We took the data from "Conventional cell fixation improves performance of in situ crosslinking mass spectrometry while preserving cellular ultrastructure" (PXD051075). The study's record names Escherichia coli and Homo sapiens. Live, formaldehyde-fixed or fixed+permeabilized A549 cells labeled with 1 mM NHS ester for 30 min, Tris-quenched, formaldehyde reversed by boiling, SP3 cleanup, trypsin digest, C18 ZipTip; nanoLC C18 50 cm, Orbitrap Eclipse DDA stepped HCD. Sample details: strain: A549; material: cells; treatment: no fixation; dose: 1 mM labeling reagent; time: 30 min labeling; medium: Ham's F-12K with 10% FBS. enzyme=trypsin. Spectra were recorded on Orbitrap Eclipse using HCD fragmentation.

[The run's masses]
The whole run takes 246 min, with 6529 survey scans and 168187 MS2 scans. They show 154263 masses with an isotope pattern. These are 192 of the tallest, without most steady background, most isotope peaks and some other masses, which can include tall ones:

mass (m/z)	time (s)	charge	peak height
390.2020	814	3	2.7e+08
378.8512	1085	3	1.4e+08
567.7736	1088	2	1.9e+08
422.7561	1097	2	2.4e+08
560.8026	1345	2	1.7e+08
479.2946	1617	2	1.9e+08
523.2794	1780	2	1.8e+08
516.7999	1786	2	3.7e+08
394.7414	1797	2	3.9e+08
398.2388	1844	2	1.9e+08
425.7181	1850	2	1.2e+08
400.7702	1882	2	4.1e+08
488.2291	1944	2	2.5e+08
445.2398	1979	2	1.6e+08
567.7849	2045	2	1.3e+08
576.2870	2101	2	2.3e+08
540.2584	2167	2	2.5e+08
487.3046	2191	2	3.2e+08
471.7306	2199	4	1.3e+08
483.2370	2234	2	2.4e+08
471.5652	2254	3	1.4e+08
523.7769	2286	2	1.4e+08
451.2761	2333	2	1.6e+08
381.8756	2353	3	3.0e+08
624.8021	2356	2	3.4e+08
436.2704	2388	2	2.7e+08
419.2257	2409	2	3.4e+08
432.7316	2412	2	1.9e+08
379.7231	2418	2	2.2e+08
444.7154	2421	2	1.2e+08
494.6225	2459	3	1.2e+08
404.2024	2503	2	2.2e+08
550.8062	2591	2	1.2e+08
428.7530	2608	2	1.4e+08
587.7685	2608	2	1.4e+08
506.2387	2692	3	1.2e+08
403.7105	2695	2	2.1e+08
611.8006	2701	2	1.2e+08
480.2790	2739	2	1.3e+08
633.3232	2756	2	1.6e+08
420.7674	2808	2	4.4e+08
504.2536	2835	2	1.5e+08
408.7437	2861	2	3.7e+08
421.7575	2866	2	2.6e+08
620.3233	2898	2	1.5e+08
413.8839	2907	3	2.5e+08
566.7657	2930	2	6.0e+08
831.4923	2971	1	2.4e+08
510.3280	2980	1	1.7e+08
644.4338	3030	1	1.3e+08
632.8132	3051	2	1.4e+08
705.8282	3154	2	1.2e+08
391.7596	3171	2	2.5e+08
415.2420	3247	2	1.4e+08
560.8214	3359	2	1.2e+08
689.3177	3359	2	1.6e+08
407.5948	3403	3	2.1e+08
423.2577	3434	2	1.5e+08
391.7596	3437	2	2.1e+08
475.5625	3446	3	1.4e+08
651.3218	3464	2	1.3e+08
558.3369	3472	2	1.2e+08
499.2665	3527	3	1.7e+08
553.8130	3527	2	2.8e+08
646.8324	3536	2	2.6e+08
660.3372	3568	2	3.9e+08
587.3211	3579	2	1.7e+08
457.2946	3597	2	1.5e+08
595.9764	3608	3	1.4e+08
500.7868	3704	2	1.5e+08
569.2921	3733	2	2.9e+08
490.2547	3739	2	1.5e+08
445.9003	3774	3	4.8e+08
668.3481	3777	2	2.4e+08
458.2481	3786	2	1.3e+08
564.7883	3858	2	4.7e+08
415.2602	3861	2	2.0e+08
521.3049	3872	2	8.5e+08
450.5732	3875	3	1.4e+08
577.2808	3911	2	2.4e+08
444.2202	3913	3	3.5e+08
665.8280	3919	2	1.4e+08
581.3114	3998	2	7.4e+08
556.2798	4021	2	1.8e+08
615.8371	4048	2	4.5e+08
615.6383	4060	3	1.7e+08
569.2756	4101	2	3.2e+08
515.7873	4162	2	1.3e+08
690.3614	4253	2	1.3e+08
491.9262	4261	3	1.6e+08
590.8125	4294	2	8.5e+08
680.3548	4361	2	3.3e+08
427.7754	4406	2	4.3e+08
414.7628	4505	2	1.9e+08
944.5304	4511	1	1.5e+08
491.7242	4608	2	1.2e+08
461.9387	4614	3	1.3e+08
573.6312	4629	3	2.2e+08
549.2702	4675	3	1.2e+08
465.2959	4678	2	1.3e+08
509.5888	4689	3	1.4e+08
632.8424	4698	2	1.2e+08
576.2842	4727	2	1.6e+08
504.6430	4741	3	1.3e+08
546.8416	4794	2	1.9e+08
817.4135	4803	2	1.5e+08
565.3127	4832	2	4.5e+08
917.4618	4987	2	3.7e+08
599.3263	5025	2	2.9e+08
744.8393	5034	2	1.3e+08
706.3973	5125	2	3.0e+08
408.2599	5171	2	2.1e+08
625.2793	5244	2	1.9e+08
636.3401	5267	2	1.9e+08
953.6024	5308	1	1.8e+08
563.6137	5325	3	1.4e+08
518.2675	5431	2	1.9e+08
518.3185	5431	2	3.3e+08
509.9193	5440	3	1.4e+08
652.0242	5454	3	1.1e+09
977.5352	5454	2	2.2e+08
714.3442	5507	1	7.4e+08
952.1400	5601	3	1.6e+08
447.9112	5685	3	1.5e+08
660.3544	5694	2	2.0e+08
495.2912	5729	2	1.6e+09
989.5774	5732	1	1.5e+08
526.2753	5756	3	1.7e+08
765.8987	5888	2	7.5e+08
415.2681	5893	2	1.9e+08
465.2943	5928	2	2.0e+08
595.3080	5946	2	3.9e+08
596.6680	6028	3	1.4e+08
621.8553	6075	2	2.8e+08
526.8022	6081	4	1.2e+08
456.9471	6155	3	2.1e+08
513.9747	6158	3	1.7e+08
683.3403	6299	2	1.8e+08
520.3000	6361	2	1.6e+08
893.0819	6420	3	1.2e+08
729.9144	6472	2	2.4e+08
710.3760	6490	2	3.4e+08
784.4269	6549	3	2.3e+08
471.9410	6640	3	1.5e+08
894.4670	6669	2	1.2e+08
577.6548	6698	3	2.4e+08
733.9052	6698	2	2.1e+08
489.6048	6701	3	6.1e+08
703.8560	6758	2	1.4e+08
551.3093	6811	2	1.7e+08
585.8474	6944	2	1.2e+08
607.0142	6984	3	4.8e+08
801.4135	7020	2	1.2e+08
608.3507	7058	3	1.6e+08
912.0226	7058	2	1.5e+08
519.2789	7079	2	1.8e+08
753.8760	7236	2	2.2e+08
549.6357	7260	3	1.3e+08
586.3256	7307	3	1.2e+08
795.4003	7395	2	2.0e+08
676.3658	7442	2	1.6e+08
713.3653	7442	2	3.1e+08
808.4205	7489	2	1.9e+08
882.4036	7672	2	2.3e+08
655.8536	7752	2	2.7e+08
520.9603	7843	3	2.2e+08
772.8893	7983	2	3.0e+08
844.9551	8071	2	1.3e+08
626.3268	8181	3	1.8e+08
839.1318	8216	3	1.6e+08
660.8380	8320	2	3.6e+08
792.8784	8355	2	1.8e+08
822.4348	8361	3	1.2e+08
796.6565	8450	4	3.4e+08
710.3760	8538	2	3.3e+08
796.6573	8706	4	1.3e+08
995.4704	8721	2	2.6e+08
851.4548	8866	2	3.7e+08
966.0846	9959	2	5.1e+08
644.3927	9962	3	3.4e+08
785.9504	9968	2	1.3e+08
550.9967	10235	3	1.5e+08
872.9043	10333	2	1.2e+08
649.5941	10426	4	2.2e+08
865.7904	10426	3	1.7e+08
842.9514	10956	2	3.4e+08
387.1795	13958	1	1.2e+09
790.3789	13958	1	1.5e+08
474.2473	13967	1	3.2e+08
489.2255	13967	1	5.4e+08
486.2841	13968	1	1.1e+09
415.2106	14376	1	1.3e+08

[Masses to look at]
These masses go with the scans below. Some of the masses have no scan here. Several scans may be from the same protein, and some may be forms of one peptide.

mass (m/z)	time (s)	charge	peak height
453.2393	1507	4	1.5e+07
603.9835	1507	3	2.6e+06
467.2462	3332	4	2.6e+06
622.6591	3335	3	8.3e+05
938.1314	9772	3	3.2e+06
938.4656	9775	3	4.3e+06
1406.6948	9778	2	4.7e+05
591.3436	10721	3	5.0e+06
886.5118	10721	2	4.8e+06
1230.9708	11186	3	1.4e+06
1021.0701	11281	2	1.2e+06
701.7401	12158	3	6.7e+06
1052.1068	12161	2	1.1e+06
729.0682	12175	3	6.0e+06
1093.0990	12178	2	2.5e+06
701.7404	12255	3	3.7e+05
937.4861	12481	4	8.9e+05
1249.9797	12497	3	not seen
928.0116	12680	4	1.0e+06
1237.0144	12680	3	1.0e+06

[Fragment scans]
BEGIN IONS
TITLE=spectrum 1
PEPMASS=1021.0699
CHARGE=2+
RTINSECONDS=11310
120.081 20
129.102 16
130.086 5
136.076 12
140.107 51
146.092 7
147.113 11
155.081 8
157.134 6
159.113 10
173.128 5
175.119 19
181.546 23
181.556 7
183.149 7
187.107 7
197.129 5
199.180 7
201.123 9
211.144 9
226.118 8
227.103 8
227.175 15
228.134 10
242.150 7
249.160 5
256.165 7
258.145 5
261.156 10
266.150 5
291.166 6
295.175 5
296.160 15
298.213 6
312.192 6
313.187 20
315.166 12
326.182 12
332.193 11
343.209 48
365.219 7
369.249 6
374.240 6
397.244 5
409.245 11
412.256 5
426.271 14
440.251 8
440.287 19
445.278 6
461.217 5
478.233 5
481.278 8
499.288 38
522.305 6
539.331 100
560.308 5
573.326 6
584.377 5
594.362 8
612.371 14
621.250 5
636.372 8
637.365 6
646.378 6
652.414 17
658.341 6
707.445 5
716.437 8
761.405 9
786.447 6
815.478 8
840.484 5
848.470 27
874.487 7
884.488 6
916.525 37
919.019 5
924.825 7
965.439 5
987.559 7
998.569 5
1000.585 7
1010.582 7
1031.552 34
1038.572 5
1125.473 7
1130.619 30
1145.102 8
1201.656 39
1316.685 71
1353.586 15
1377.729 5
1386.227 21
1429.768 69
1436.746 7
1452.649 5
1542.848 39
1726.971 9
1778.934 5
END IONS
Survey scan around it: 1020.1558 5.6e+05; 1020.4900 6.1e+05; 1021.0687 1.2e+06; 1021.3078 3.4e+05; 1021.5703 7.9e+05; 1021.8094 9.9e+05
Peak assignments: 136.08 imm Y, 159.11 a2, 175.12 y1, 183.15 int(IP-CO), 187.11 b2, 197.13 int(PV), 199.18 int(LL-CO), 211.14 int(IP), 227.18 int(LL), 228.13 int(VQ), 298.21 int(K(+56.03)L), 313.19 int(QK(+56.03)), 315.17 b3, 326.18 y3-NH3, 343.21 y3, 365.22 int(PVPA), 412.26 int(VQK(+56.03)), 426.27 int(QK(+56.03)L), 481.28 b4-H2O, 499.29 b4, 522.31 y5-NH3, 539.33 y5, 584.38 a5, 594.36 b5-H2O, 612.37 b5, 652.41 y6, 707.45 b6-H2O, 815.48 y7, 840.48 b7, 916.53 y8, 919.02 y16-H2O++, 1010.58 b9, 1031.55 y9, 1130.62 y10, 1201.66 y11, 1316.69 y12, 1429.77 y13, 1542.85 y14, 1726.97 y15
Rank 1: SVQK(+56.03)LLDAVDTYIPVPAR [fairly confident, 90%]

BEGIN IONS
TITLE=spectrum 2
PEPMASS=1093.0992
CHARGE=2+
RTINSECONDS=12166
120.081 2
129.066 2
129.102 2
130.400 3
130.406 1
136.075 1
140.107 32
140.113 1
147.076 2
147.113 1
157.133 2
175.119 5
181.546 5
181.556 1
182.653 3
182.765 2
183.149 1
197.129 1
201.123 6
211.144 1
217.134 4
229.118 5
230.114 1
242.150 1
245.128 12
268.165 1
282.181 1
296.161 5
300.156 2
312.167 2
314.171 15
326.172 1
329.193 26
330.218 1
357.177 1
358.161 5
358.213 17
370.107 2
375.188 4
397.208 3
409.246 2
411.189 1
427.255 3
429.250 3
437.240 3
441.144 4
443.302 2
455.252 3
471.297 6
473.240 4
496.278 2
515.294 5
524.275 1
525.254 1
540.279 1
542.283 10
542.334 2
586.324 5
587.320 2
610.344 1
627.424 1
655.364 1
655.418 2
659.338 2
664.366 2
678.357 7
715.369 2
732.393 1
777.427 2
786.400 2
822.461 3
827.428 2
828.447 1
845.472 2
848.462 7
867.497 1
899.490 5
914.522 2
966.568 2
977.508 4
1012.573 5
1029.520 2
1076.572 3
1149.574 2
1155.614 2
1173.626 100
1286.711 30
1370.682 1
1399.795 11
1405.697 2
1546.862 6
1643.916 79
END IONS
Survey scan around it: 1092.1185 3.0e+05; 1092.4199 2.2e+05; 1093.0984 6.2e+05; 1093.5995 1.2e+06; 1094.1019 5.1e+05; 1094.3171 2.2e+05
Peak assignments: 120.08 imm F, 136.08 imm Y, 175.12 y1, 183.15 int(LP-CO), 197.13 int(PV), 201.12 a2, 211.14 int(LP), 217.13 int(PF-CO), 229.12 b2, 245.13 int(PF), 282.18 int(K(+56.03)P), 296.16 int(EK(+56.03)-H2O), 300.16 int(VEA), 312.17 y3-NH3, 314.17 int(EK(+56.03)), 326.17 int(PVE), 329.19 y3, 358.16 b3, 358.21 int(PFL), 397.21 int(PVEA), 409.25 int(LEK(+56.03)-H2O), 427.26 int(LEK(+56.03)), 429.25 int(K(+56.03)PF), 471.30 int(PFLL), 496.28 int(PVEAV), 515.29 y5, 524.28 b4-H2O, 525.25 b4-NH3, 542.28 b4, 542.33 int(K(+56.03)PFL), 587.32 y11++, 659.34 int(PVEAVY), 678.36 y6, 777.43 y7, 786.40 b6, 822.46 y15++, 848.46 y8, 899.49 b7, 914.52 y16++, 977.51 y9, 1012.57 b8, 1076.57 y10, 1155.61 y11-H2O, 1173.63 y11, 1286.71 y12, 1399.80 y13, 1546.86 y14, 1643.92 y15
Rank 1: DLEK(+56.03)PFLLPVEAVYSVPGR [fairly confident, 90%]

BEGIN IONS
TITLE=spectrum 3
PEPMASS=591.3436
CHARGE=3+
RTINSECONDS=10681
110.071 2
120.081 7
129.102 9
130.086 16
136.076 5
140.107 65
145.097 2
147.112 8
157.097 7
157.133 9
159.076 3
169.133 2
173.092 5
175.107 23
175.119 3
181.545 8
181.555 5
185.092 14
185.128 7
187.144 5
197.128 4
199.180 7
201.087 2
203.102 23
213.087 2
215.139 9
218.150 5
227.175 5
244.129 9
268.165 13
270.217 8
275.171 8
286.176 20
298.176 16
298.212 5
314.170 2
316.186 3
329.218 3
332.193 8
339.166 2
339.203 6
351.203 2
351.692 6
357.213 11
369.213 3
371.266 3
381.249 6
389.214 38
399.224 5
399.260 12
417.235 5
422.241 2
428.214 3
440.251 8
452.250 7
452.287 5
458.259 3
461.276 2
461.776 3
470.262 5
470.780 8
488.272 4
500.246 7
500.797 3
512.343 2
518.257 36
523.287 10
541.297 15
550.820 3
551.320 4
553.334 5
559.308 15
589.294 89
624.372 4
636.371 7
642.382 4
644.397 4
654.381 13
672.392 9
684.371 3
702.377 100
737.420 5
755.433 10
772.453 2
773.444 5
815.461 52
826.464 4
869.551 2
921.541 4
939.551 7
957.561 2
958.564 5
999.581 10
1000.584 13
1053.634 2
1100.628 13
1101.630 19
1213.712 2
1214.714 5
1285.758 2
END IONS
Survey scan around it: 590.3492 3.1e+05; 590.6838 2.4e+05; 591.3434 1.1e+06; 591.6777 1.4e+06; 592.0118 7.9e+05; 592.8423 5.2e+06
Peak assignments: 129.10 y1-H2O, 130.09 y1-NH3, 145.10 int(TA-CO), 147.11 y1, 157.13 int(AI-CO), 173.09 int(TA), 175.11 a2, 185.09 b2-H2O, 185.13 int(AI), 187.14 int(TL-CO), 197.13 int(TL-H2O), 199.18 int(IL-CO), 201.09 int(AE), 203.10 b2, 215.14 int(TL), 218.15 y2, 227.18 int(IL), 244.13 int(TAA), 268.17 int(TK(+56.03)-H2O), 270.22 int(K(+56.03)I-CO), 275.17 y3, 286.18 int(TK(+56.03)), 298.18 b3-H2O, 298.21 int(K(+56.03)I), 314.17 int(LAE), 316.19 b3, 332.19 y4, 351.69 y8++, 357.21 int(LTAA), 381.25 int(ITK(+56.03)-H2O), 389.21 y5, 399.22 b4-H2O, 399.26 int(ITK(+56.03)), 417.24 b4, 470.26 b5-H2O, 488.27 b5, 500.25 y6-H2O, 512.34 int(ITK(+56.03)I), 518.26 y6, 541.30 b6-H2O, 550.82 y11++, 559.31 b6, 589.29 y7, 644.40 a7, 654.38 b7-H2O, 672.39 b7, 684.37 y8-H2O, 702.38 y8, 755.43 b8-H2O, 773.44 b8, 815.46 y9, 939.55 b9-H2O, 957.56 b9, 999.58 y10, 1000.58 y10 isotope, 1100.63 y11, 1213.71 y12
Rank 1: TTLTAAITK(+56.03)ILAEGGGAK [fairly confident, 90%]

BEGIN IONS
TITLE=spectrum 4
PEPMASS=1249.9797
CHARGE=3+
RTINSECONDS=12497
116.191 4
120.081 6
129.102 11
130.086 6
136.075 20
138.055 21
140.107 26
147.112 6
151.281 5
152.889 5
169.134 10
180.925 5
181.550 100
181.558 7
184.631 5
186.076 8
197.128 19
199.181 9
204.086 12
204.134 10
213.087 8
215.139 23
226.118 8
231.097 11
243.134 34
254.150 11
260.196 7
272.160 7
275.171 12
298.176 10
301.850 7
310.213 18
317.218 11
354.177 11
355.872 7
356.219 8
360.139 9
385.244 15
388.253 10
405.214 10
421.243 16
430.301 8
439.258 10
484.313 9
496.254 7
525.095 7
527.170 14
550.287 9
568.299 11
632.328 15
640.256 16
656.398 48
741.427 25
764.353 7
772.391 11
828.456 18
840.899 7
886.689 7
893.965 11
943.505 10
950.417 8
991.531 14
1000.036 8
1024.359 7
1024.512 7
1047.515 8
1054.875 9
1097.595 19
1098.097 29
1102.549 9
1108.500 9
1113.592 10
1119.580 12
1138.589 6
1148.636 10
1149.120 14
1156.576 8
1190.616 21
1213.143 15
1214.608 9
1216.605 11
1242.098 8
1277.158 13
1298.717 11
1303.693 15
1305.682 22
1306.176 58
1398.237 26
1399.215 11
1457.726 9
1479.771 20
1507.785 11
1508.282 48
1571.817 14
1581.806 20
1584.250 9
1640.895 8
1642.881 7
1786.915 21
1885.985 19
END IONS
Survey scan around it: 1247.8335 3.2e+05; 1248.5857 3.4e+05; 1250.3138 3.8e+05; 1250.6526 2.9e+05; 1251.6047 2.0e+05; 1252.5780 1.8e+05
Peak assignments: 120.08 imm F, 129.10 y1-H2O, 130.09 y1-NH3, 136.08 imm Y, 147.11 y1, 215.14 a2, 243.13 b2, 254.15 int(SAL-H2O), 260.20 y2, 272.16 int(SAL), 298.18 int(TPV), 310.21 int(PVI), 317.22 y3, 356.22 b3, 360.14 int(EET), 430.30 y4, 439.26 b4-H2O, 568.30 b5-H2O, 656.40 y6, 772.39 b7-H2O, 1097.60 y21++, 1098.10 y21++ isotope, 1113.59 y10, 1138.59 b9, 1277.16 y24++, 1305.68 y25++, 1306.18 y25++ isotope, 1398.24 y26++, 1457.73 y13, 1479.77 y27++, 1508.28 y28++, 1581.81 y29++
Rank 1: ELLTEFGYK(+57.02)GEETPVIVGSALC(+57.02)ALEGRDPELGLK [tentative, 40%]

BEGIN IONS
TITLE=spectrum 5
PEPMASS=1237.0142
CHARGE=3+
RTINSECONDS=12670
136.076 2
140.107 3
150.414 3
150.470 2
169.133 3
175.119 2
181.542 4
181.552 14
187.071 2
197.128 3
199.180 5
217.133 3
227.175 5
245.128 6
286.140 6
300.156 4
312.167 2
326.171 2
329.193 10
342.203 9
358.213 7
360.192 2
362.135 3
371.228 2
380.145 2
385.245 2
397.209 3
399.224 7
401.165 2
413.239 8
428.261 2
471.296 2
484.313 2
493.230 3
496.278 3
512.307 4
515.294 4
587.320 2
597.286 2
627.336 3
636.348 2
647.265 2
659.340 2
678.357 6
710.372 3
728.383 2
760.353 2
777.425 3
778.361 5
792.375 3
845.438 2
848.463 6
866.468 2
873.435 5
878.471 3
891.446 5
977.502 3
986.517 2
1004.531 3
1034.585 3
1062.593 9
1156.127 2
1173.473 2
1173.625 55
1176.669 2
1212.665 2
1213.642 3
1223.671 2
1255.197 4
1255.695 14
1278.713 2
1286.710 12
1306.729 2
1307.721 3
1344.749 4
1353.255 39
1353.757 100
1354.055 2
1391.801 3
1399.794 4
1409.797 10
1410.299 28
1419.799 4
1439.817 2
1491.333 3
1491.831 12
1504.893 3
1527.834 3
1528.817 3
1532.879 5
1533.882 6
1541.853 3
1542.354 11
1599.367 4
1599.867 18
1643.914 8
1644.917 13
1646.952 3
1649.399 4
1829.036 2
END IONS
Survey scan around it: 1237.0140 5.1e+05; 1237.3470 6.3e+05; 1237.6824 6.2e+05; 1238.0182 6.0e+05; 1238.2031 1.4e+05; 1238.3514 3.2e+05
Compared with scan 2, the neutral mass is about 1523.84 Da heavier. Recurring here: that scan's y7, y8, y9, y11, y11++, y12, y13 and y15.
Peak assignments: 136.08 imm Y, 175.12 y1, 199.18 a2, 227.18 b2, 286.14 int(DAV), 300.16 int(LDA), 312.17 y3-NH3, 326.17 int(PVE), 329.19 y3, 342.20 b3, 358.21 int(PFL), 362.14 int(DTY-H2O), 380.15 int(DTY), 385.25 a4, 397.21 int(PVEA), 399.22 int(LDAV), 401.17 int(DAVD), 413.24 b4, 428.26 y4, 471.30 int(PFLL), 484.31 a5, 493.23 int(DTYI), 496.28 int(PVEAV), 512.31 b5, 515.29 y5, 587.32 y11++, 627.34 b6, 636.35 int(PVPARD), 659.34 int(PVEAVY), 678.36 y6, 710.37 b7-H2O, 728.38 b7, 777.43 y7, 848.46 y8, 873.44 b8-H2O, 891.45 b8, 977.50 y9, 986.52 b9-H2O, 1004.53 b9, 1173.63 y11, 1255.20 y22++, 1286.71 y12, 1344.75 y24-NH3++, 1353.26 y24++, 1353.76 y24++ isotope, 1399.79 y13, 1409.80 y25++, 1410.30 y25++ isotope, 1491.33 y26++, 1541.85 y27++, 1542.35 y27++ isotope, 1599.37 y28++, 1643.91 y15, 1644.92 y15 isotope
Rank 1: LLDAVDTYIPVPARDLEK(+56.03)PFLLPVEAVYSVPGR [leaning, 80%]

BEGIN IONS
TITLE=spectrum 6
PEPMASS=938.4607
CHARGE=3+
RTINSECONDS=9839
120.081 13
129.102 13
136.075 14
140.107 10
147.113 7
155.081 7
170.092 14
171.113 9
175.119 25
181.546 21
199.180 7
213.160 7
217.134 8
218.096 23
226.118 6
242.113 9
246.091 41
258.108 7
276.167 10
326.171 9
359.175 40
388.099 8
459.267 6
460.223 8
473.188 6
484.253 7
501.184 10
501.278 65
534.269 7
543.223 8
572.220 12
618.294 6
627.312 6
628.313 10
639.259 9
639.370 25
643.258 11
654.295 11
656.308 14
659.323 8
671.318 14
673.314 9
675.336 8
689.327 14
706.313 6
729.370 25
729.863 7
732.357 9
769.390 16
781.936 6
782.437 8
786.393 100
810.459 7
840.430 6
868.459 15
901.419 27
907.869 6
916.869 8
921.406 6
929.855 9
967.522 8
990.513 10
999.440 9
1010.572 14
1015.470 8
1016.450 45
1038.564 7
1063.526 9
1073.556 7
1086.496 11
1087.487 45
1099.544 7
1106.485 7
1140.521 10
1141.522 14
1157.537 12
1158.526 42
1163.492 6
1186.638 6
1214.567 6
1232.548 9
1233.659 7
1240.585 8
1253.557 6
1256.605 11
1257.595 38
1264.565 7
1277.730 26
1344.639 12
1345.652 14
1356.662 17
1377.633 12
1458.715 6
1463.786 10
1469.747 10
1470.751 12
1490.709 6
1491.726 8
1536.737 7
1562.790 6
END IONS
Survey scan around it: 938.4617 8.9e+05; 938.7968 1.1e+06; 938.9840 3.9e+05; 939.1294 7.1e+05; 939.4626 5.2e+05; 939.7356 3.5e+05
Peak assignments: 155.08 int(GP), 171.11 int(VA), 175.12 y1, 213.16 int(LV), 218.10 a2, 226.12 int(PQ), 246.09 b2, 258.11 int(AAN(+0.98)), 276.17 y2, 326.17 int(PLD), 359.18 b3, 460.22 b4, 484.25 y4-NH3, 501.28 y4, 543.22 int(PLDGC(+57.02)), 618.29 b6, 656.31 int(PLDGC(+57.02)I), 671.32 b7-H2O, 689.33 b7, 729.37 y6, 786.39 b8, 901.42 y8, 1016.45 y9, 1087.49 y10, 1140.52 y11-H2O, 1141.52 y11-H2O isotope, 1158.53 y11, 1257.60 y12, 1344.64 b13, 1345.65 b13 isotope, 1356.66 y13, 1469.75 y14, 1470.75 y14 isotope
Rank 1: NMITGTAPLDGC(+57.02)ILVVAAN(+0.98)DGPMPQTR [confident, 99%]

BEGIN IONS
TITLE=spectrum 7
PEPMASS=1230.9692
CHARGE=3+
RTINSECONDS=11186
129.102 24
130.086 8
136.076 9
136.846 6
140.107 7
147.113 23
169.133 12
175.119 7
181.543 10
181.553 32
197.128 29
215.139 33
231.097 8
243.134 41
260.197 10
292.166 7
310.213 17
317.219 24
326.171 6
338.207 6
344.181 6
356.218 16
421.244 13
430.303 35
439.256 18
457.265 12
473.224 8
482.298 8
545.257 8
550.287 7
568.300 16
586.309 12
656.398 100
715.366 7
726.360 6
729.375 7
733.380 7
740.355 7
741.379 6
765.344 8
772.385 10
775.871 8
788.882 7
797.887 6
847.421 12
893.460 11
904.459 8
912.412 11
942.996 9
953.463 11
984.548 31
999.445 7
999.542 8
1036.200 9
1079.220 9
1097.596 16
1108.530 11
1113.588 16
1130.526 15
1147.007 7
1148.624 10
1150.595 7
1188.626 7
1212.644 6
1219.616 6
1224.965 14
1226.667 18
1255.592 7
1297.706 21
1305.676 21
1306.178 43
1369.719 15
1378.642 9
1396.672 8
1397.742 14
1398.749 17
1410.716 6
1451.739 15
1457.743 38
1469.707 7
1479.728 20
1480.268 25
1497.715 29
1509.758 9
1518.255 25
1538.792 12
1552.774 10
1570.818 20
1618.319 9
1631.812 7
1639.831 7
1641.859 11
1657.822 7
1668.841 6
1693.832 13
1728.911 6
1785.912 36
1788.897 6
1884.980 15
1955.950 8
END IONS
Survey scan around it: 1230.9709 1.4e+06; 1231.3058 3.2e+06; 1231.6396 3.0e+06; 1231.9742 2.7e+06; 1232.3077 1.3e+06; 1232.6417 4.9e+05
Peak assignments: 129.10 y1-H2O, 130.09 y1-NH3, 136.08 imm Y, 147.11 y1, 169.13 int(PV-CO), 197.13 int(PV), 215.14 a2, 231.10 int(TE), 243.13 b2, 260.20 y2, 292.17 int(YK), 310.21 int(PVI), 317.22 y3, 326.17 int(LTE-H2O), 338.21 b3-H2O, 344.18 int(LTE), 356.22 b3, 430.30 y4, 439.26 b4-H2O, 457.27 b4, 568.30 b5-H2O, 586.31 b5, 656.40 y6, 715.37 b6-H2O, 729.38 y13++, 733.38 b6, 740.36 b13-H2O++, 772.39 b7-H2O, 788.88 b14-H2O++, 797.89 b14++, 847.42 b15++, 893.46 y17++, 943.00 y18++, 953.46 b8, 984.55 y9, 999.54 y19++, 1097.60 y21++, 1113.59 y10, 1212.64 y23++, 1224.97 parent-H2O+++, 1226.67 y11, 1297.71 y12, 1305.68 y25++, 1306.18 y25++ isotope, 1369.72 y26++, 1378.64 b12-H2O, 1396.67 b12, 1451.74 b27-H2O++, 1457.74 y13, 1469.71 a13, 1497.72 b13, 1509.76 b28-NH3++, 1518.26 b28++, 1570.82 y14, 1641.86 y15, 1693.83 b15, 1728.91 y16, 1785.91 y17, 1788.90 b16-H2O, 1884.98 y18
Rank 1: ELLTEFGYKGEETPVIVGSALC(+57.02)ALEGRDPELGLK [confident, 99%]

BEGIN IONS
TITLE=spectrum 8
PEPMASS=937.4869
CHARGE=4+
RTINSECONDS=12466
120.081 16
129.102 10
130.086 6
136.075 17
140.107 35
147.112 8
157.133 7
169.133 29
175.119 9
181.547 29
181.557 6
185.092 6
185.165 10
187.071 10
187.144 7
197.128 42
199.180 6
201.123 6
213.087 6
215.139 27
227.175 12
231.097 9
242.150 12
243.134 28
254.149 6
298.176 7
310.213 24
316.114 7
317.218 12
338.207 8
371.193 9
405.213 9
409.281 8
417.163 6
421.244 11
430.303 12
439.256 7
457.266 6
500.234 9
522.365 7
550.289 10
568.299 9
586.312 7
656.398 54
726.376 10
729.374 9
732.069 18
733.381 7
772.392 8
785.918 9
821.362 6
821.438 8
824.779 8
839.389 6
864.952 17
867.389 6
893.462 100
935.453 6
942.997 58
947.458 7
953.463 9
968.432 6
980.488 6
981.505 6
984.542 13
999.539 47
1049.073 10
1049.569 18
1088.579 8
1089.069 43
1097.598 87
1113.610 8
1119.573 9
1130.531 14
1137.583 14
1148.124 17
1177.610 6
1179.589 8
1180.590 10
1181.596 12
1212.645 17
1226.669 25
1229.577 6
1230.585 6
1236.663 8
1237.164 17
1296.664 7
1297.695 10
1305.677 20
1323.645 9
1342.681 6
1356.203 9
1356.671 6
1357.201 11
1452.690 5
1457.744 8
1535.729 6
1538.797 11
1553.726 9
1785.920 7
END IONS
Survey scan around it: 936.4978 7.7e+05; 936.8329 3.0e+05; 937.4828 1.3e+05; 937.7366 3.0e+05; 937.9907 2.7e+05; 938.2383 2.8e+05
Relative to scan 7, the neutral mass is about 56.03 Da heavier. The peaks in common include that scan's y13++, y17, y17++, y18++, y19++, y21++, y23++ and y25++. Shifted by that mass: that scan's b12 to 1452.69, b13 to 1553.73.
Peak assignments: 120.08 imm F, 129.10 y1-H2O, 130.09 y1-NH3, 136.08 imm Y, 147.11 y1, 169.13 int(PV-CO), 185.09 int(DP-CO), 187.07 int(GE), 197.13 int(PV), 199.18 int(LL-CO), 213.09 int(DP), 215.14 a2, 227.18 int(LL), 231.10 int(TE), 242.15 int(K(+56.03)G), 243.13 b2, 298.18 int(TPV), 310.21 int(PVI), 316.11 int(GEE), 317.22 y3, 338.21 b3-H2O, 371.19 int(K(+56.03)GE), 405.21 int(GYK(+56.03)), 409.28 int(PVIV), 417.16 int(GEET), 430.30 y4, 439.26 b4-H2O, 457.27 b4, 500.23 int(K(+56.03)GEE), 568.30 b5-H2O, 586.31 b5, 656.40 y6, 729.37 y13++, 732.07 y21+++, 733.38 b6, 772.39 b7-H2O, 785.92 y14++, 821.44 y15++, 864.95 y16++, 893.46 y17++, 935.45 b8-H2O, 943.00 y18++, 953.46 b8, 981.51 b17++, 984.54 y9, 999.54 y19++, 1049.07 y20++, 1049.57 y20++ isotope, 1097.60 y21++, 1119.57 b9-H2O, 1137.58 b9, 1148.12 y22++, 1212.65 y23++, 1226.67 y11, 1296.66 y25-H2O++, 1305.68 y25++, 1323.65 b11, 1452.69 b12, 1457.74 y13, 1535.73 b13-H2O, 1553.73 b13, 1785.92 y17
Rank 1: ELLTEFGYK(+56.03)GEETPVIVGSALC(+57.02)ALEGRDPELGLK [fairly confident, 90%]

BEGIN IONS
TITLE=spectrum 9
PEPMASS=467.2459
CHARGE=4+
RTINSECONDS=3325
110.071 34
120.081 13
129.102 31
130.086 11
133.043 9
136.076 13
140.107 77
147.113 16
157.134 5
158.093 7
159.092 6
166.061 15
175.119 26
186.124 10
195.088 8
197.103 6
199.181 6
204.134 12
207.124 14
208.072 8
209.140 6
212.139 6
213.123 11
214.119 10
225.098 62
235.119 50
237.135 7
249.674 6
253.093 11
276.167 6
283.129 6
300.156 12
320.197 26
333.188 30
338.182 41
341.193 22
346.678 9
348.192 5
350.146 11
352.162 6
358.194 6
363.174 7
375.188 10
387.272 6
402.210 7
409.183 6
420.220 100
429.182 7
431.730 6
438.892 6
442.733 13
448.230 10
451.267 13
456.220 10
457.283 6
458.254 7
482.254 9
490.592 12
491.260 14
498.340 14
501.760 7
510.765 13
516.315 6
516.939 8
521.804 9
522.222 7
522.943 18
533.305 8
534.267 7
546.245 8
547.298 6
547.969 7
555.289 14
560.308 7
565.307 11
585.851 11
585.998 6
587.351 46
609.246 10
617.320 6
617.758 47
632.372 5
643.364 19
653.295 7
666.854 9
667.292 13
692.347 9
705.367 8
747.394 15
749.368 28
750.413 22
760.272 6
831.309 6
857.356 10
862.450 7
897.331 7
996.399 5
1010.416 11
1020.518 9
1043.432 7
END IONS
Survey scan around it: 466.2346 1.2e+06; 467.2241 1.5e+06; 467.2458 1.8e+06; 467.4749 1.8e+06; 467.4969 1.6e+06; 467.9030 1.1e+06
Peak assignments: 110.07 imm H, 129.10 y1-H2O, 130.09 y1-NH3, 147.11 y1, 186.12 y2-H2O, 204.13 y2, 283.13 b2-NH3, 300.16 b2, 341.19 y3, 346.68 y6++, 352.16 int(HVD), 375.19 y7++, 409.18 int(GHVD), 431.73 y8++, 448.23 int(PHVN), 456.22 y4, 482.25 y9++, 490.59 y14+++, 501.76 y10-H2O++, 510.77 y10++, 522.94 y15+++, 534.27 b4, 547.30 int(PHVNV), 555.29 y5, 617.32 y12++, 666.85 y13++, 692.35 y6, 749.37 y7, 862.45 y8, 1020.52 y10
Rank 1: DK(+56.03)PHVNVGTIGHVDHGK [fairly confident, 90%]

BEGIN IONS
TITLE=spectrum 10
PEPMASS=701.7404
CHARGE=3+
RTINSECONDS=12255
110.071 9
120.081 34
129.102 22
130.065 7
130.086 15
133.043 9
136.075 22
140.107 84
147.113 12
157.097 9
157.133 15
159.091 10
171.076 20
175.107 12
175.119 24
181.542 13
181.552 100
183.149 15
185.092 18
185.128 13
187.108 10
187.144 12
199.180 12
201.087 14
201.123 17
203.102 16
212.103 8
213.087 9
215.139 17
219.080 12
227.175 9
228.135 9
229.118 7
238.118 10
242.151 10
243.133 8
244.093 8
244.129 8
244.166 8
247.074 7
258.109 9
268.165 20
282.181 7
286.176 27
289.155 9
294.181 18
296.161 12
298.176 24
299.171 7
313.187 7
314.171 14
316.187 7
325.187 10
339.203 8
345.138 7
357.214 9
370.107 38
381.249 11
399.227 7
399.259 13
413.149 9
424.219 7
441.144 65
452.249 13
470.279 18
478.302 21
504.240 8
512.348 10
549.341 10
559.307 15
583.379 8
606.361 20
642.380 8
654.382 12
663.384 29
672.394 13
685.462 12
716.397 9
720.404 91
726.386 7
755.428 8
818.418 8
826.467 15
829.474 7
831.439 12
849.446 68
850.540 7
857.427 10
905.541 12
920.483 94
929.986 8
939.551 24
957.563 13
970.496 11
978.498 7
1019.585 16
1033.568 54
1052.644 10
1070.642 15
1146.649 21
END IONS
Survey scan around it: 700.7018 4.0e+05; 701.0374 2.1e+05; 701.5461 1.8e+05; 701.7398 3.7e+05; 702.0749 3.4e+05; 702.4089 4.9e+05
Relative to scan 3, this peptide measures about 331.19 Da heavier. Recurring here: that scan's b2, b3, b6, b7, b9 and y1. Shifted by that mass: scan 3's y2 to 549.34 (y4 here), y3 to 606.36 (y5 here), y4 to 663.38 (y6 here), y5 to 720.40 (y7 here), y6 to 849.45 (y8 here).
Peak assignments: 120.08 imm F, 129.10 y1-H2O, 130.09 y1-NH3, 147.11 y1, 157.13 int(AI-CO), 175.11 a2, 185.09 b2-H2O, 185.13 int(AI), 187.14 int(TL-CO), 199.18 int(IL-CO), 201.09 int(AE), 203.10 b2, 215.14 int(TL), 227.18 int(IL), 244.09 int(EGG), 244.13 int(TAA), 258.11 int(AEG), 268.17 int(TK(+56.03)-H2O), 286.18 int(TK(+56.03)), 294.18 y2, 296.16 int(LAE-H2O), 298.18 b3-H2O, 313.19 int(GAK(+56.03)), 314.17 int(LAE), 316.19 b3, 357.21 int(LTAA), 381.25 int(ITK(+56.03)-H2O), 399.23 b4-H2O, 399.26 int(ITK(+56.03)), 470.28 b9-H2O++, 478.30 y3, 512.35 int(ITK(+56.03)I), 549.34 y4, 559.31 b6, 606.36 y5, 654.38 b7-H2O, 663.38 y6, 672.39 b7, 720.40 y7, 755.43 b8-H2O, 831.44 y8-H2O, 849.45 y8, 920.48 y9, 939.55 b9-H2O, 957.56 b9, 1033.57 y10, 1052.64 b10-H2O, 1070.64 b10, 1146.65 y11
Rank 1: TTLTAAITK(+56.03)ILAEGGGAK(+56.03)FK [fairly confident, 90%]

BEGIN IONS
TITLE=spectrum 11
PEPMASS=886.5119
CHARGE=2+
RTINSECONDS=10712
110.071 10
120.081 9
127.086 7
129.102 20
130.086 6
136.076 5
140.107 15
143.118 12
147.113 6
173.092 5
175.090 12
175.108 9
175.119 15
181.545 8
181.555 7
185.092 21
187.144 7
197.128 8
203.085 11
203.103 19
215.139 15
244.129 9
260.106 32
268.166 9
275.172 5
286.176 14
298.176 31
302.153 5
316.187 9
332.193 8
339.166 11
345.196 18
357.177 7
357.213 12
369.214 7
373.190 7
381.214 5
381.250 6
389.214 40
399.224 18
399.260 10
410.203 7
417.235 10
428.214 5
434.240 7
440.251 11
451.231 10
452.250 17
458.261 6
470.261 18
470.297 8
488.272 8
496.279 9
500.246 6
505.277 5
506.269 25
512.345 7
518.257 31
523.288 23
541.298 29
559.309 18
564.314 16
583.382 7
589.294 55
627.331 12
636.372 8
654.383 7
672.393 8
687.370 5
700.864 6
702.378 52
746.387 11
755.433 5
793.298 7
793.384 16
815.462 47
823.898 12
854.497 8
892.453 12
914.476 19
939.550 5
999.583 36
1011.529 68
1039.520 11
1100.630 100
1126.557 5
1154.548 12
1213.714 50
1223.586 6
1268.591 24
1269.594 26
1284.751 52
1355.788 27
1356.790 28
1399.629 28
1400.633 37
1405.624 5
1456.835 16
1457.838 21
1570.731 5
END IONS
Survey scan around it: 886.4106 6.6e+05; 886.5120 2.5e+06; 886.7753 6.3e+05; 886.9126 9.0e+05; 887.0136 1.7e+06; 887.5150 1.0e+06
The same neutral mass as scan 3, in a different charge state. Recurring here: that scan's y5, y6, y7, y8, y9, y10, y11 and y12.
Peak assignments: 129.10 y1-H2O, 130.09 y1-NH3, 147.11 y1, 173.09 int(TA), 175.11 a2, 185.09 b2-H2O, 187.14 int(TL-CO), 197.13 int(TL-H2O), 203.10 b2, 215.14 int(TL), 244.13 int(TAA), 268.17 int(TK(+56.03)-H2O), 275.17 y3, 286.18 int(TK(+56.03)), 298.18 b3-H2O, 316.19 b3, 332.19 y4, 357.21 int(LTAA), 381.25 int(ITK(+56.03)-H2O), 389.21 y5, 399.22 b4-H2O, 399.26 int(ITK(+56.03)), 417.24 b4, 470.26 b5-H2O, 470.30 int(AITK(+56.03)), 488.27 b5, 500.25 y6-H2O, 512.35 int(ITK(+56.03)I), 518.26 y6, 541.30 b6-H2O, 559.31 b6, 589.29 y7, 654.38 b7-H2O, 672.39 b7, 702.38 y8, 755.43 b8-H2O, 815.46 y9, 939.55 b9-H2O, 999.58 y10, 1100.63 y11, 1213.71 y12, 1284.75 y13, 1355.79 y14, 1356.79 y14 isotope, 1456.84 y15, 1457.84 y15 isotope
Rank 1: TTLTAAITK(+56.03)ILAEGGGAK [fairly confident, 90%]

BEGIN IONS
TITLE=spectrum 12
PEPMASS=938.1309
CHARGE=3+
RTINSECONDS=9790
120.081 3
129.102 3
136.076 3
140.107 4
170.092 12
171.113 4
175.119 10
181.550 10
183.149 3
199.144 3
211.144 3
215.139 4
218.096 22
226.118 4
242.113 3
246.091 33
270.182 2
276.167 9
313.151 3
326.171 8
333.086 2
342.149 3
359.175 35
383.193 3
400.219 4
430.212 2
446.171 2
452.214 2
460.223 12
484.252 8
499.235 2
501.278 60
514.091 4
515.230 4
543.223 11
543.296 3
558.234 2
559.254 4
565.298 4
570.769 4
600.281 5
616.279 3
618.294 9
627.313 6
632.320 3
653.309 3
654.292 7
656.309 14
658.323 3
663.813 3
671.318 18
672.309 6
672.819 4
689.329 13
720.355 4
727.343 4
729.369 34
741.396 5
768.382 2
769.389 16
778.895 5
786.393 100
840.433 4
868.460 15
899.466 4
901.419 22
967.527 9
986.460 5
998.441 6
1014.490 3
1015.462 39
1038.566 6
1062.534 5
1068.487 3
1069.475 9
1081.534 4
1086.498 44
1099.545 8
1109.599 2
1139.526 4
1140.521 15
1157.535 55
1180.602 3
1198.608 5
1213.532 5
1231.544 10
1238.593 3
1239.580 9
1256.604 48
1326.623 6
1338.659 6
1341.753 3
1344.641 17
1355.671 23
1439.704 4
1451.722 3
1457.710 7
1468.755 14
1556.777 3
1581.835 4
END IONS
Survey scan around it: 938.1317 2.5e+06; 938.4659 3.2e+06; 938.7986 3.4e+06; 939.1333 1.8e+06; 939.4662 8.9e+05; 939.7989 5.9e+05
Compared with scan 6, this peptide measures about 0.99 Da lighter. Recurring here: that scan's b4, b6, b7, y1, y2, y4, y6 and y8. Moved by the same mass: scan 6's y9 to 1015.46, y10 to 1086.50, y11 to 1157.54, y12 to 1256.60, y13 to 1355.67.
Peak assignments: 171.11 int(VA), 175.12 y1, 183.15 int(PL-CO), 199.14 int(VV), 211.14 int(PL), 215.14 int(IT), 218.10 a2, 226.12 int(PQ), 246.09 b2, 270.18 int(VVA), 276.17 y2, 326.17 int(PLD), 333.09 int(DGC(+57.02)), 342.15 b3-NH3, 359.18 b3, 383.19 int(PLDG), 446.17 int(LDGC(+57.02)), 460.22 b4, 484.25 y4-NH3, 499.24 b5-H2O, 501.28 y4, 543.22 int(PLDGC(+57.02)), 600.28 b6-H2O, 618.29 b6, 632.32 y5, 656.31 int(PLDGC(+57.02)I), 671.32 b7-H2O, 689.33 b7, 729.37 y6, 899.47 b9, 901.42 y8, 998.44 y9-NH3, 1014.49 b10, 1015.46 y9, 1062.53 y20++, 1068.49 y10-H2O, 1069.48 y10-NH3, 1086.50 y10, 1139.53 y11-H2O, 1157.54 y11, 1213.53 b12-H2O, 1231.54 b12, 1238.59 y12-H2O, 1239.58 y12-NH3, 1256.60 y12, 1326.62 b13-H2O, 1355.67 y13, 1439.70 b14-H2O, 1451.72 y14-NH3, 1457.71 b14, 1468.76 y14, 1556.78 b15, 1581.84 y15
Rank 1: NMITGTAPLDGC(+57.02)ILVVAANDGPMPQTR [confident, 99%]

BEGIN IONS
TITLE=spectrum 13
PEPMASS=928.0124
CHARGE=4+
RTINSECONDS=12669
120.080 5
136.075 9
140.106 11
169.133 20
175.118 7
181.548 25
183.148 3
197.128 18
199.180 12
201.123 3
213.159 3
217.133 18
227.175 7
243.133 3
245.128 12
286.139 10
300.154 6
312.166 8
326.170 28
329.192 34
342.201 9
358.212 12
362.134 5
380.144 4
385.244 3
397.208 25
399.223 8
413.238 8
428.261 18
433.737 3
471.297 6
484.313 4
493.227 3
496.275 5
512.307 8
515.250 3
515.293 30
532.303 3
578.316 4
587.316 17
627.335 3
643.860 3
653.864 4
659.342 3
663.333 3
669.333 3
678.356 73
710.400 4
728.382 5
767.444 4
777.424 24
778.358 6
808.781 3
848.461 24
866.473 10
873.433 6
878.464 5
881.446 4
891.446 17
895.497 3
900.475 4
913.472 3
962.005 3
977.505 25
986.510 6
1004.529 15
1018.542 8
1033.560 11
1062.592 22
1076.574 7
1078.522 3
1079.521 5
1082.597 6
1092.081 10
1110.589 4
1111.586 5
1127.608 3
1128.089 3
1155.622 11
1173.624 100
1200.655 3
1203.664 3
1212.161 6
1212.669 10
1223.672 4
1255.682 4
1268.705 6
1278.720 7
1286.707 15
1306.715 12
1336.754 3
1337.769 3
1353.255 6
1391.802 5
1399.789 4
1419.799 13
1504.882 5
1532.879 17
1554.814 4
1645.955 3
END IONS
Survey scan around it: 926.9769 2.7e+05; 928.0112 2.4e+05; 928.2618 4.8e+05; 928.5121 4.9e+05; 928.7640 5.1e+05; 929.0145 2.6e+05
Compared with scan 2, the neutral mass is about 1523.84 Da heavier. Shared peaks include that scan's y7, y8, y9, y10, y11, y11++, y12 and y13.
Peak assignments: 120.08 imm F, 136.08 imm Y, 169.13 int(PV-CO), 175.12 y1, 197.13 int(PV), 199.18 a2, 217.13 int(PF-CO), 227.18 b2, 243.13 int(LE), 245.13 int(PF), 286.14 int(DAV), 300.15 int(LDA), 312.17 y3-NH3, 326.17 int(PVE), 329.19 y3, 342.20 b3, 358.21 int(PFL), 362.13 int(DTY-H2O), 380.14 int(DTY), 385.24 a4, 397.21 int(PVEA), 399.22 int(LDAV), 413.24 b4, 428.26 y4, 471.30 int(PFLL), 484.31 a5, 493.23 int(DTYI), 496.28 int(PVEAV), 512.31 b5, 515.29 y5, 578.32 y11-H2O++, 587.32 y11++, 627.34 b6, 643.86 y12++, 659.34 int(PVEAVY), 678.36 y6, 728.38 b7, 777.42 y7, 848.46 y8, 873.43 b8-H2O, 891.45 b8, 977.51 y9, 986.51 b9-H2O, 1004.53 b9, 1033.56 b18++, 1076.57 y10, 1127.61 b30+++, 1155.62 b20++, 1173.62 y11, 1200.66 b11, 1212.16 b21++, 1212.67 b21++ isotope, 1268.71 b22++, 1286.71 y12, 1353.26 y24++, 1399.79 y13
Rank 1: LLDAVDTYIPVPARDLEK(+56.03)PFLLPVEAVYSVPGR [leaning, 70%]

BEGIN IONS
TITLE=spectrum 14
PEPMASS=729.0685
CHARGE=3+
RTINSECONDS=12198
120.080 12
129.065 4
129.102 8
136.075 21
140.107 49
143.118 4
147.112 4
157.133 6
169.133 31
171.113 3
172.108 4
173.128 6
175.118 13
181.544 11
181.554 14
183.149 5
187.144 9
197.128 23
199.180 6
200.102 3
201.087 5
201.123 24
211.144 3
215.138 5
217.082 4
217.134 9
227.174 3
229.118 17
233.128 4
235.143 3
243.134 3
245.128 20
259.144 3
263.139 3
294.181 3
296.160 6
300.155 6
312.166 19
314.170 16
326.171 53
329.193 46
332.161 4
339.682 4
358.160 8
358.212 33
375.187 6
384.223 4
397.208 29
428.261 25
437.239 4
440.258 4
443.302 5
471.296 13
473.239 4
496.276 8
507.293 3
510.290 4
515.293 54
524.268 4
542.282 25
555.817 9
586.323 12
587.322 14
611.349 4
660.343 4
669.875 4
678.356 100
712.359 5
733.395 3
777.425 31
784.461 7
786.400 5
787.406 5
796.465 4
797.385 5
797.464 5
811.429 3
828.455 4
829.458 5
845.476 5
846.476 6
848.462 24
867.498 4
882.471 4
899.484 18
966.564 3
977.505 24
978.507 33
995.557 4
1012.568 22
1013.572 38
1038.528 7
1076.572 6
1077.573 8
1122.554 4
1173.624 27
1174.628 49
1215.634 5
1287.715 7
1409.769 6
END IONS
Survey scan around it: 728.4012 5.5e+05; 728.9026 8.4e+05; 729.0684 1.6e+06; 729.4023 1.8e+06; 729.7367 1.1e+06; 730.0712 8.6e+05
Same neutral mass as scan 2, at another charge. Shared peaks include scan 2's y3, y5, y6, y7, y8, y9, y10 and y11.
Peak assignments: 120.08 imm F, 136.08 imm Y, 143.12 int(AV-CO), 169.13 int(PV-CO), 171.11 int(AV), 175.12 y1, 183.15 int(LP-CO), 197.13 int(PV), 199.18 int(LL-CO), 201.09 int(EA), 201.12 a2, 211.14 int(LP), 215.14 int(LE-CO), 217.13 int(PF-CO), 227.17 int(LL), 229.12 b2, 235.14 int(VY-CO), 243.13 int(LE), 245.13 int(PF), 263.14 int(VY), 296.16 int(EK(+56.03)-H2O), 300.16 int(VEA), 312.17 y3-NH3, 314.17 int(EK(+56.03)), 326.17 int(PVE), 329.19 y3, 339.68 y6++, 358.16 b3, 358.21 int(PFL), 397.21 int(PVEA), 428.26 y4, 471.30 int(PFLL), 496.28 int(PVEAV), 515.29 y5, 524.27 b4-H2O, 542.28 b4, 660.34 y6-H2O, 678.36 y6, 777.43 y7, 786.40 b6, 848.46 y8, 899.48 b7, 977.51 y9, 1012.57 b8, 1076.57 y10, 1173.62 y11
Rank 1: DLEK(+56.03)PFLLPVEAVYSVPGR [fairly confident, 90%]

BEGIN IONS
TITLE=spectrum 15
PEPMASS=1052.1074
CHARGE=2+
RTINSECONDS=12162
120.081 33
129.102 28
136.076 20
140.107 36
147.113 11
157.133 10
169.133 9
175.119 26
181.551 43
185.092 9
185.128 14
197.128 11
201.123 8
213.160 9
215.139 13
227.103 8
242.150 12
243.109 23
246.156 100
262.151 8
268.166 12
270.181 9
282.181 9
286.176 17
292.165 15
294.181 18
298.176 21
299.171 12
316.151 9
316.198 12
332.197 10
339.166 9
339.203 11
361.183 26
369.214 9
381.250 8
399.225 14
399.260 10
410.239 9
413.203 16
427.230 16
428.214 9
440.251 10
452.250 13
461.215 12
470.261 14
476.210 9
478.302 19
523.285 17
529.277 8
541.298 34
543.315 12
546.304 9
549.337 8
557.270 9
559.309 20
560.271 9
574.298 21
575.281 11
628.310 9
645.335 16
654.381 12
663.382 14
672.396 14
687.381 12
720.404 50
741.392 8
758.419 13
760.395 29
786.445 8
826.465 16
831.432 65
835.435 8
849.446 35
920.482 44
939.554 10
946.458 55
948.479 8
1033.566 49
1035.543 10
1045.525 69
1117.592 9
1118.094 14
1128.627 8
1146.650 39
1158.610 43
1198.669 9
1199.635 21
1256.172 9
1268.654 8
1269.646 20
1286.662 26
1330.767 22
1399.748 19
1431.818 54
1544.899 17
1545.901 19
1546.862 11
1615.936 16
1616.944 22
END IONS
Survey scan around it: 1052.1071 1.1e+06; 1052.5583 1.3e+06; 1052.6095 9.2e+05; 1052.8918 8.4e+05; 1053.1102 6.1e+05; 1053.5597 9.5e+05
Same neutral mass as scan 10, in a different charge state, but 2 min earlier. Recurring here: scan 10's y3, y4, y6, y7, y8, y9, y10 and y11.
Peak assignments: 120.08 imm F, 129.10 y1-H2O, 147.11 y1, 185.09 b2-H2O, 243.11 int(GGGA), 268.17 int(LTA-H2O), 286.18 int(LTA), 294.18 y2, 298.18 b3-H2O, 381.25 int(ITK(+56.03)-H2O), 399.23 b4-H2O, 399.26 int(ITK(+56.03)), 470.26 b5-H2O, 478.30 y3, 541.30 b6-H2O, 549.34 y4, 559.31 b6, 654.38 b7-H2O, 663.38 y6, 672.40 b7, 720.40 y7, 831.43 y8-H2O, 849.45 y8, 920.48 y9, 939.55 b9-H2O, 1033.57 y10, 1146.65 y11, 1330.77 y12, 1431.82 y13, 1544.90 y14, 1545.90 y14 isotope, 1615.94 y15, 1616.94 y15 isotope
Rank 1: TTLTAAITK(+56.03)ILAEGGGAK(+56.03)FK [fairly confident, 90%]

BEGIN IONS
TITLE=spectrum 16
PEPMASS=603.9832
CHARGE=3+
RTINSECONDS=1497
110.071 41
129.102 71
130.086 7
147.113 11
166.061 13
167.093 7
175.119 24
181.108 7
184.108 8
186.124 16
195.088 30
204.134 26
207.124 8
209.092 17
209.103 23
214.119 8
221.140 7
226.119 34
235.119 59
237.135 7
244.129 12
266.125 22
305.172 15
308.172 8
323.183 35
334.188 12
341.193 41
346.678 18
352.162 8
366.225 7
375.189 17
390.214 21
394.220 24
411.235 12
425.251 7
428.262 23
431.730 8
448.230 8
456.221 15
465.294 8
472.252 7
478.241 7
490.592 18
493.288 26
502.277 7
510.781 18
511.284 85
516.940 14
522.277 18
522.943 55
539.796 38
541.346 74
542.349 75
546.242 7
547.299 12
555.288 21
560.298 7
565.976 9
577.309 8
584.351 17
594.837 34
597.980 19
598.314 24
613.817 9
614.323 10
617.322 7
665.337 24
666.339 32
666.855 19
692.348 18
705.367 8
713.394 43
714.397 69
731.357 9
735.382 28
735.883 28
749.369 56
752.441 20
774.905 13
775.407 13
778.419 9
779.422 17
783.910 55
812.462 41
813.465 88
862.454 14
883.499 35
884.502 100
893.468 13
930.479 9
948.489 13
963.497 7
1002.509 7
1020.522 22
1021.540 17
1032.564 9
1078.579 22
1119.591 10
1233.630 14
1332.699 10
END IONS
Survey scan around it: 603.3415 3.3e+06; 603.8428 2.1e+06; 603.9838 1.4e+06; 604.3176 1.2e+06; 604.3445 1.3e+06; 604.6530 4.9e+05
Against scan 9, this peptide measures about 56.03 Da lighter. Recurring here: that scan's y7++, y8, y8++, y10, y12++, y13++, y14+++ and y15+++. Shifted by that mass: scan 9's b2 to 244.13, b4 to 478.24.
Peak assignments: 110.07 imm H, 129.10 y1-H2O, 130.09 y1-NH3, 147.11 y1, 204.13 y2, 226.12 b2-H2O, 244.13 b2, 308.17 int(IGH), 334.19 int(PHV), 341.19 y3, 346.68 y6++, 352.16 int(HVD), 375.19 y7++, 431.73 y8++, 448.23 int(PHVN), 456.22 y4, 478.24 b4, 490.59 y14+++, 522.94 y15+++, 547.30 int(PHVNV), 555.29 y5, 560.30 y11++, 577.31 b5, 597.98 parent-H2O+++, 598.31 parent-NH3+++, 617.32 y12++, 666.86 y13++, 692.35 y6, 731.36 y7-H2O, 735.38 b14++, 735.88 b14++ isotope, 749.37 y7, 774.91 y15-H2O++, 775.41 y15-H2O++ isotope, 783.91 y15++, 862.45 y8, 930.48 b9-H2O, 948.49 b9, 963.50 y9, 1002.51 y10-H2O, 1020.52 y10, 1119.59 y11, 1233.63 y12, 1332.70 y13
Rank 1: DKPHVNVGTIGHVDHGK [confident, 99%]
Likely interfering peptide: KGHAVGDIPGVR, charge 2, m/z 603.34; its peaks: 175.12 y1, 186.12 b2, 323.18 b3, 394.22 b4, 428.26 y4, 493.29 b5, 541.35 y5, 665.34 b7, 713.39 y7, 778.42 b8, 812.46 y8, 883.50 y9

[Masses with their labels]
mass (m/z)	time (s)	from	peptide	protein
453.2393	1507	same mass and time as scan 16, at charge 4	DKPHVNVGTIGHVDHGK	TUFM
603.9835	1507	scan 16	DKPHVNVGTIGHVDHGK	TUFM
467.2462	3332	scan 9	DK(+56.03)PHVNVGTIGHVDHGK	TUFM
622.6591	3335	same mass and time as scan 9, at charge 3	DK(+56.03)PHVNVGTIGHVDHGK	TUFM
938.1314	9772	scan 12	NMITGTAPLDGC(+57.02)ILVVAANDGPMPQTR	TUFM
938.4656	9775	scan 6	NMITGTAPLDGC(+57.02)ILVVAAN(+0.98)DGPMPQTR	TUFM
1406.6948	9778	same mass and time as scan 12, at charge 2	NMITGTAPLDGC(+57.02)ILVVAANDGPMPQTR	TUFM
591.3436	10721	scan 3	TTLTAAITK(+56.03)ILAEGGGAK	TUFM
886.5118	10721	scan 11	TTLTAAITK(+56.03)ILAEGGGAK	TUFM
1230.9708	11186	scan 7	ELLTEFGYKGEETPVIVGSALC(+57.02)ALEGRDPELGLK	TUFM
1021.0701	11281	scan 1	SVQK(+56.03)LLDAVDTYIPVPAR	TUFM
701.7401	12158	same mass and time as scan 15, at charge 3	TTLTAAITK(+56.03)ILAEGGGAK(+56.03)FK	TUFM
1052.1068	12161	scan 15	TTLTAAITK(+56.03)ILAEGGGAK(+56.03)FK	TUFM
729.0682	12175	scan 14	DLEK(+56.03)PFLLPVEAVYSVPGR	TUFM
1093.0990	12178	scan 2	DLEK(+56.03)PFLLPVEAVYSVPGR	TUFM
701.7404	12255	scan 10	TTLTAAITK(+56.03)ILAEGGGAK(+56.03)FK	TUFM
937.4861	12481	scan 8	ELLTEFGYK(+56.03)GEETPVIVGSALC(+57.02)ALEGRDPELGLK	TUFM
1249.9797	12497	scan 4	ELLTEFGYK(+57.02)GEETPVIVGSALC(+57.02)ALEGRDPELGLK (only a guess)	TUFM, if the peptide is right
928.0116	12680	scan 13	LLDAVDTYIPVPARDLEK(+56.03)PFLLPVEAVYSVPGR (uncertain)	TUFM, if the peptide is right
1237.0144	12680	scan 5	LLDAVDTYIPVPARDLEK(+56.03)PFLLPVEAVYSVPGR (uncertain)	TUFM, if the peptide is right

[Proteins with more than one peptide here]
- Scans 1, 2, 3, 6, 7, 8, 9, 10, 11, 12, 14, 15 and 16: 7 peptides of Elongation factor Tu, mitochondrial (TUFM, P49411). These scans cover residues 57-93, 139-165 and 204-274 of its 455 residues. Scans 4, 5 and 13 may belong here too.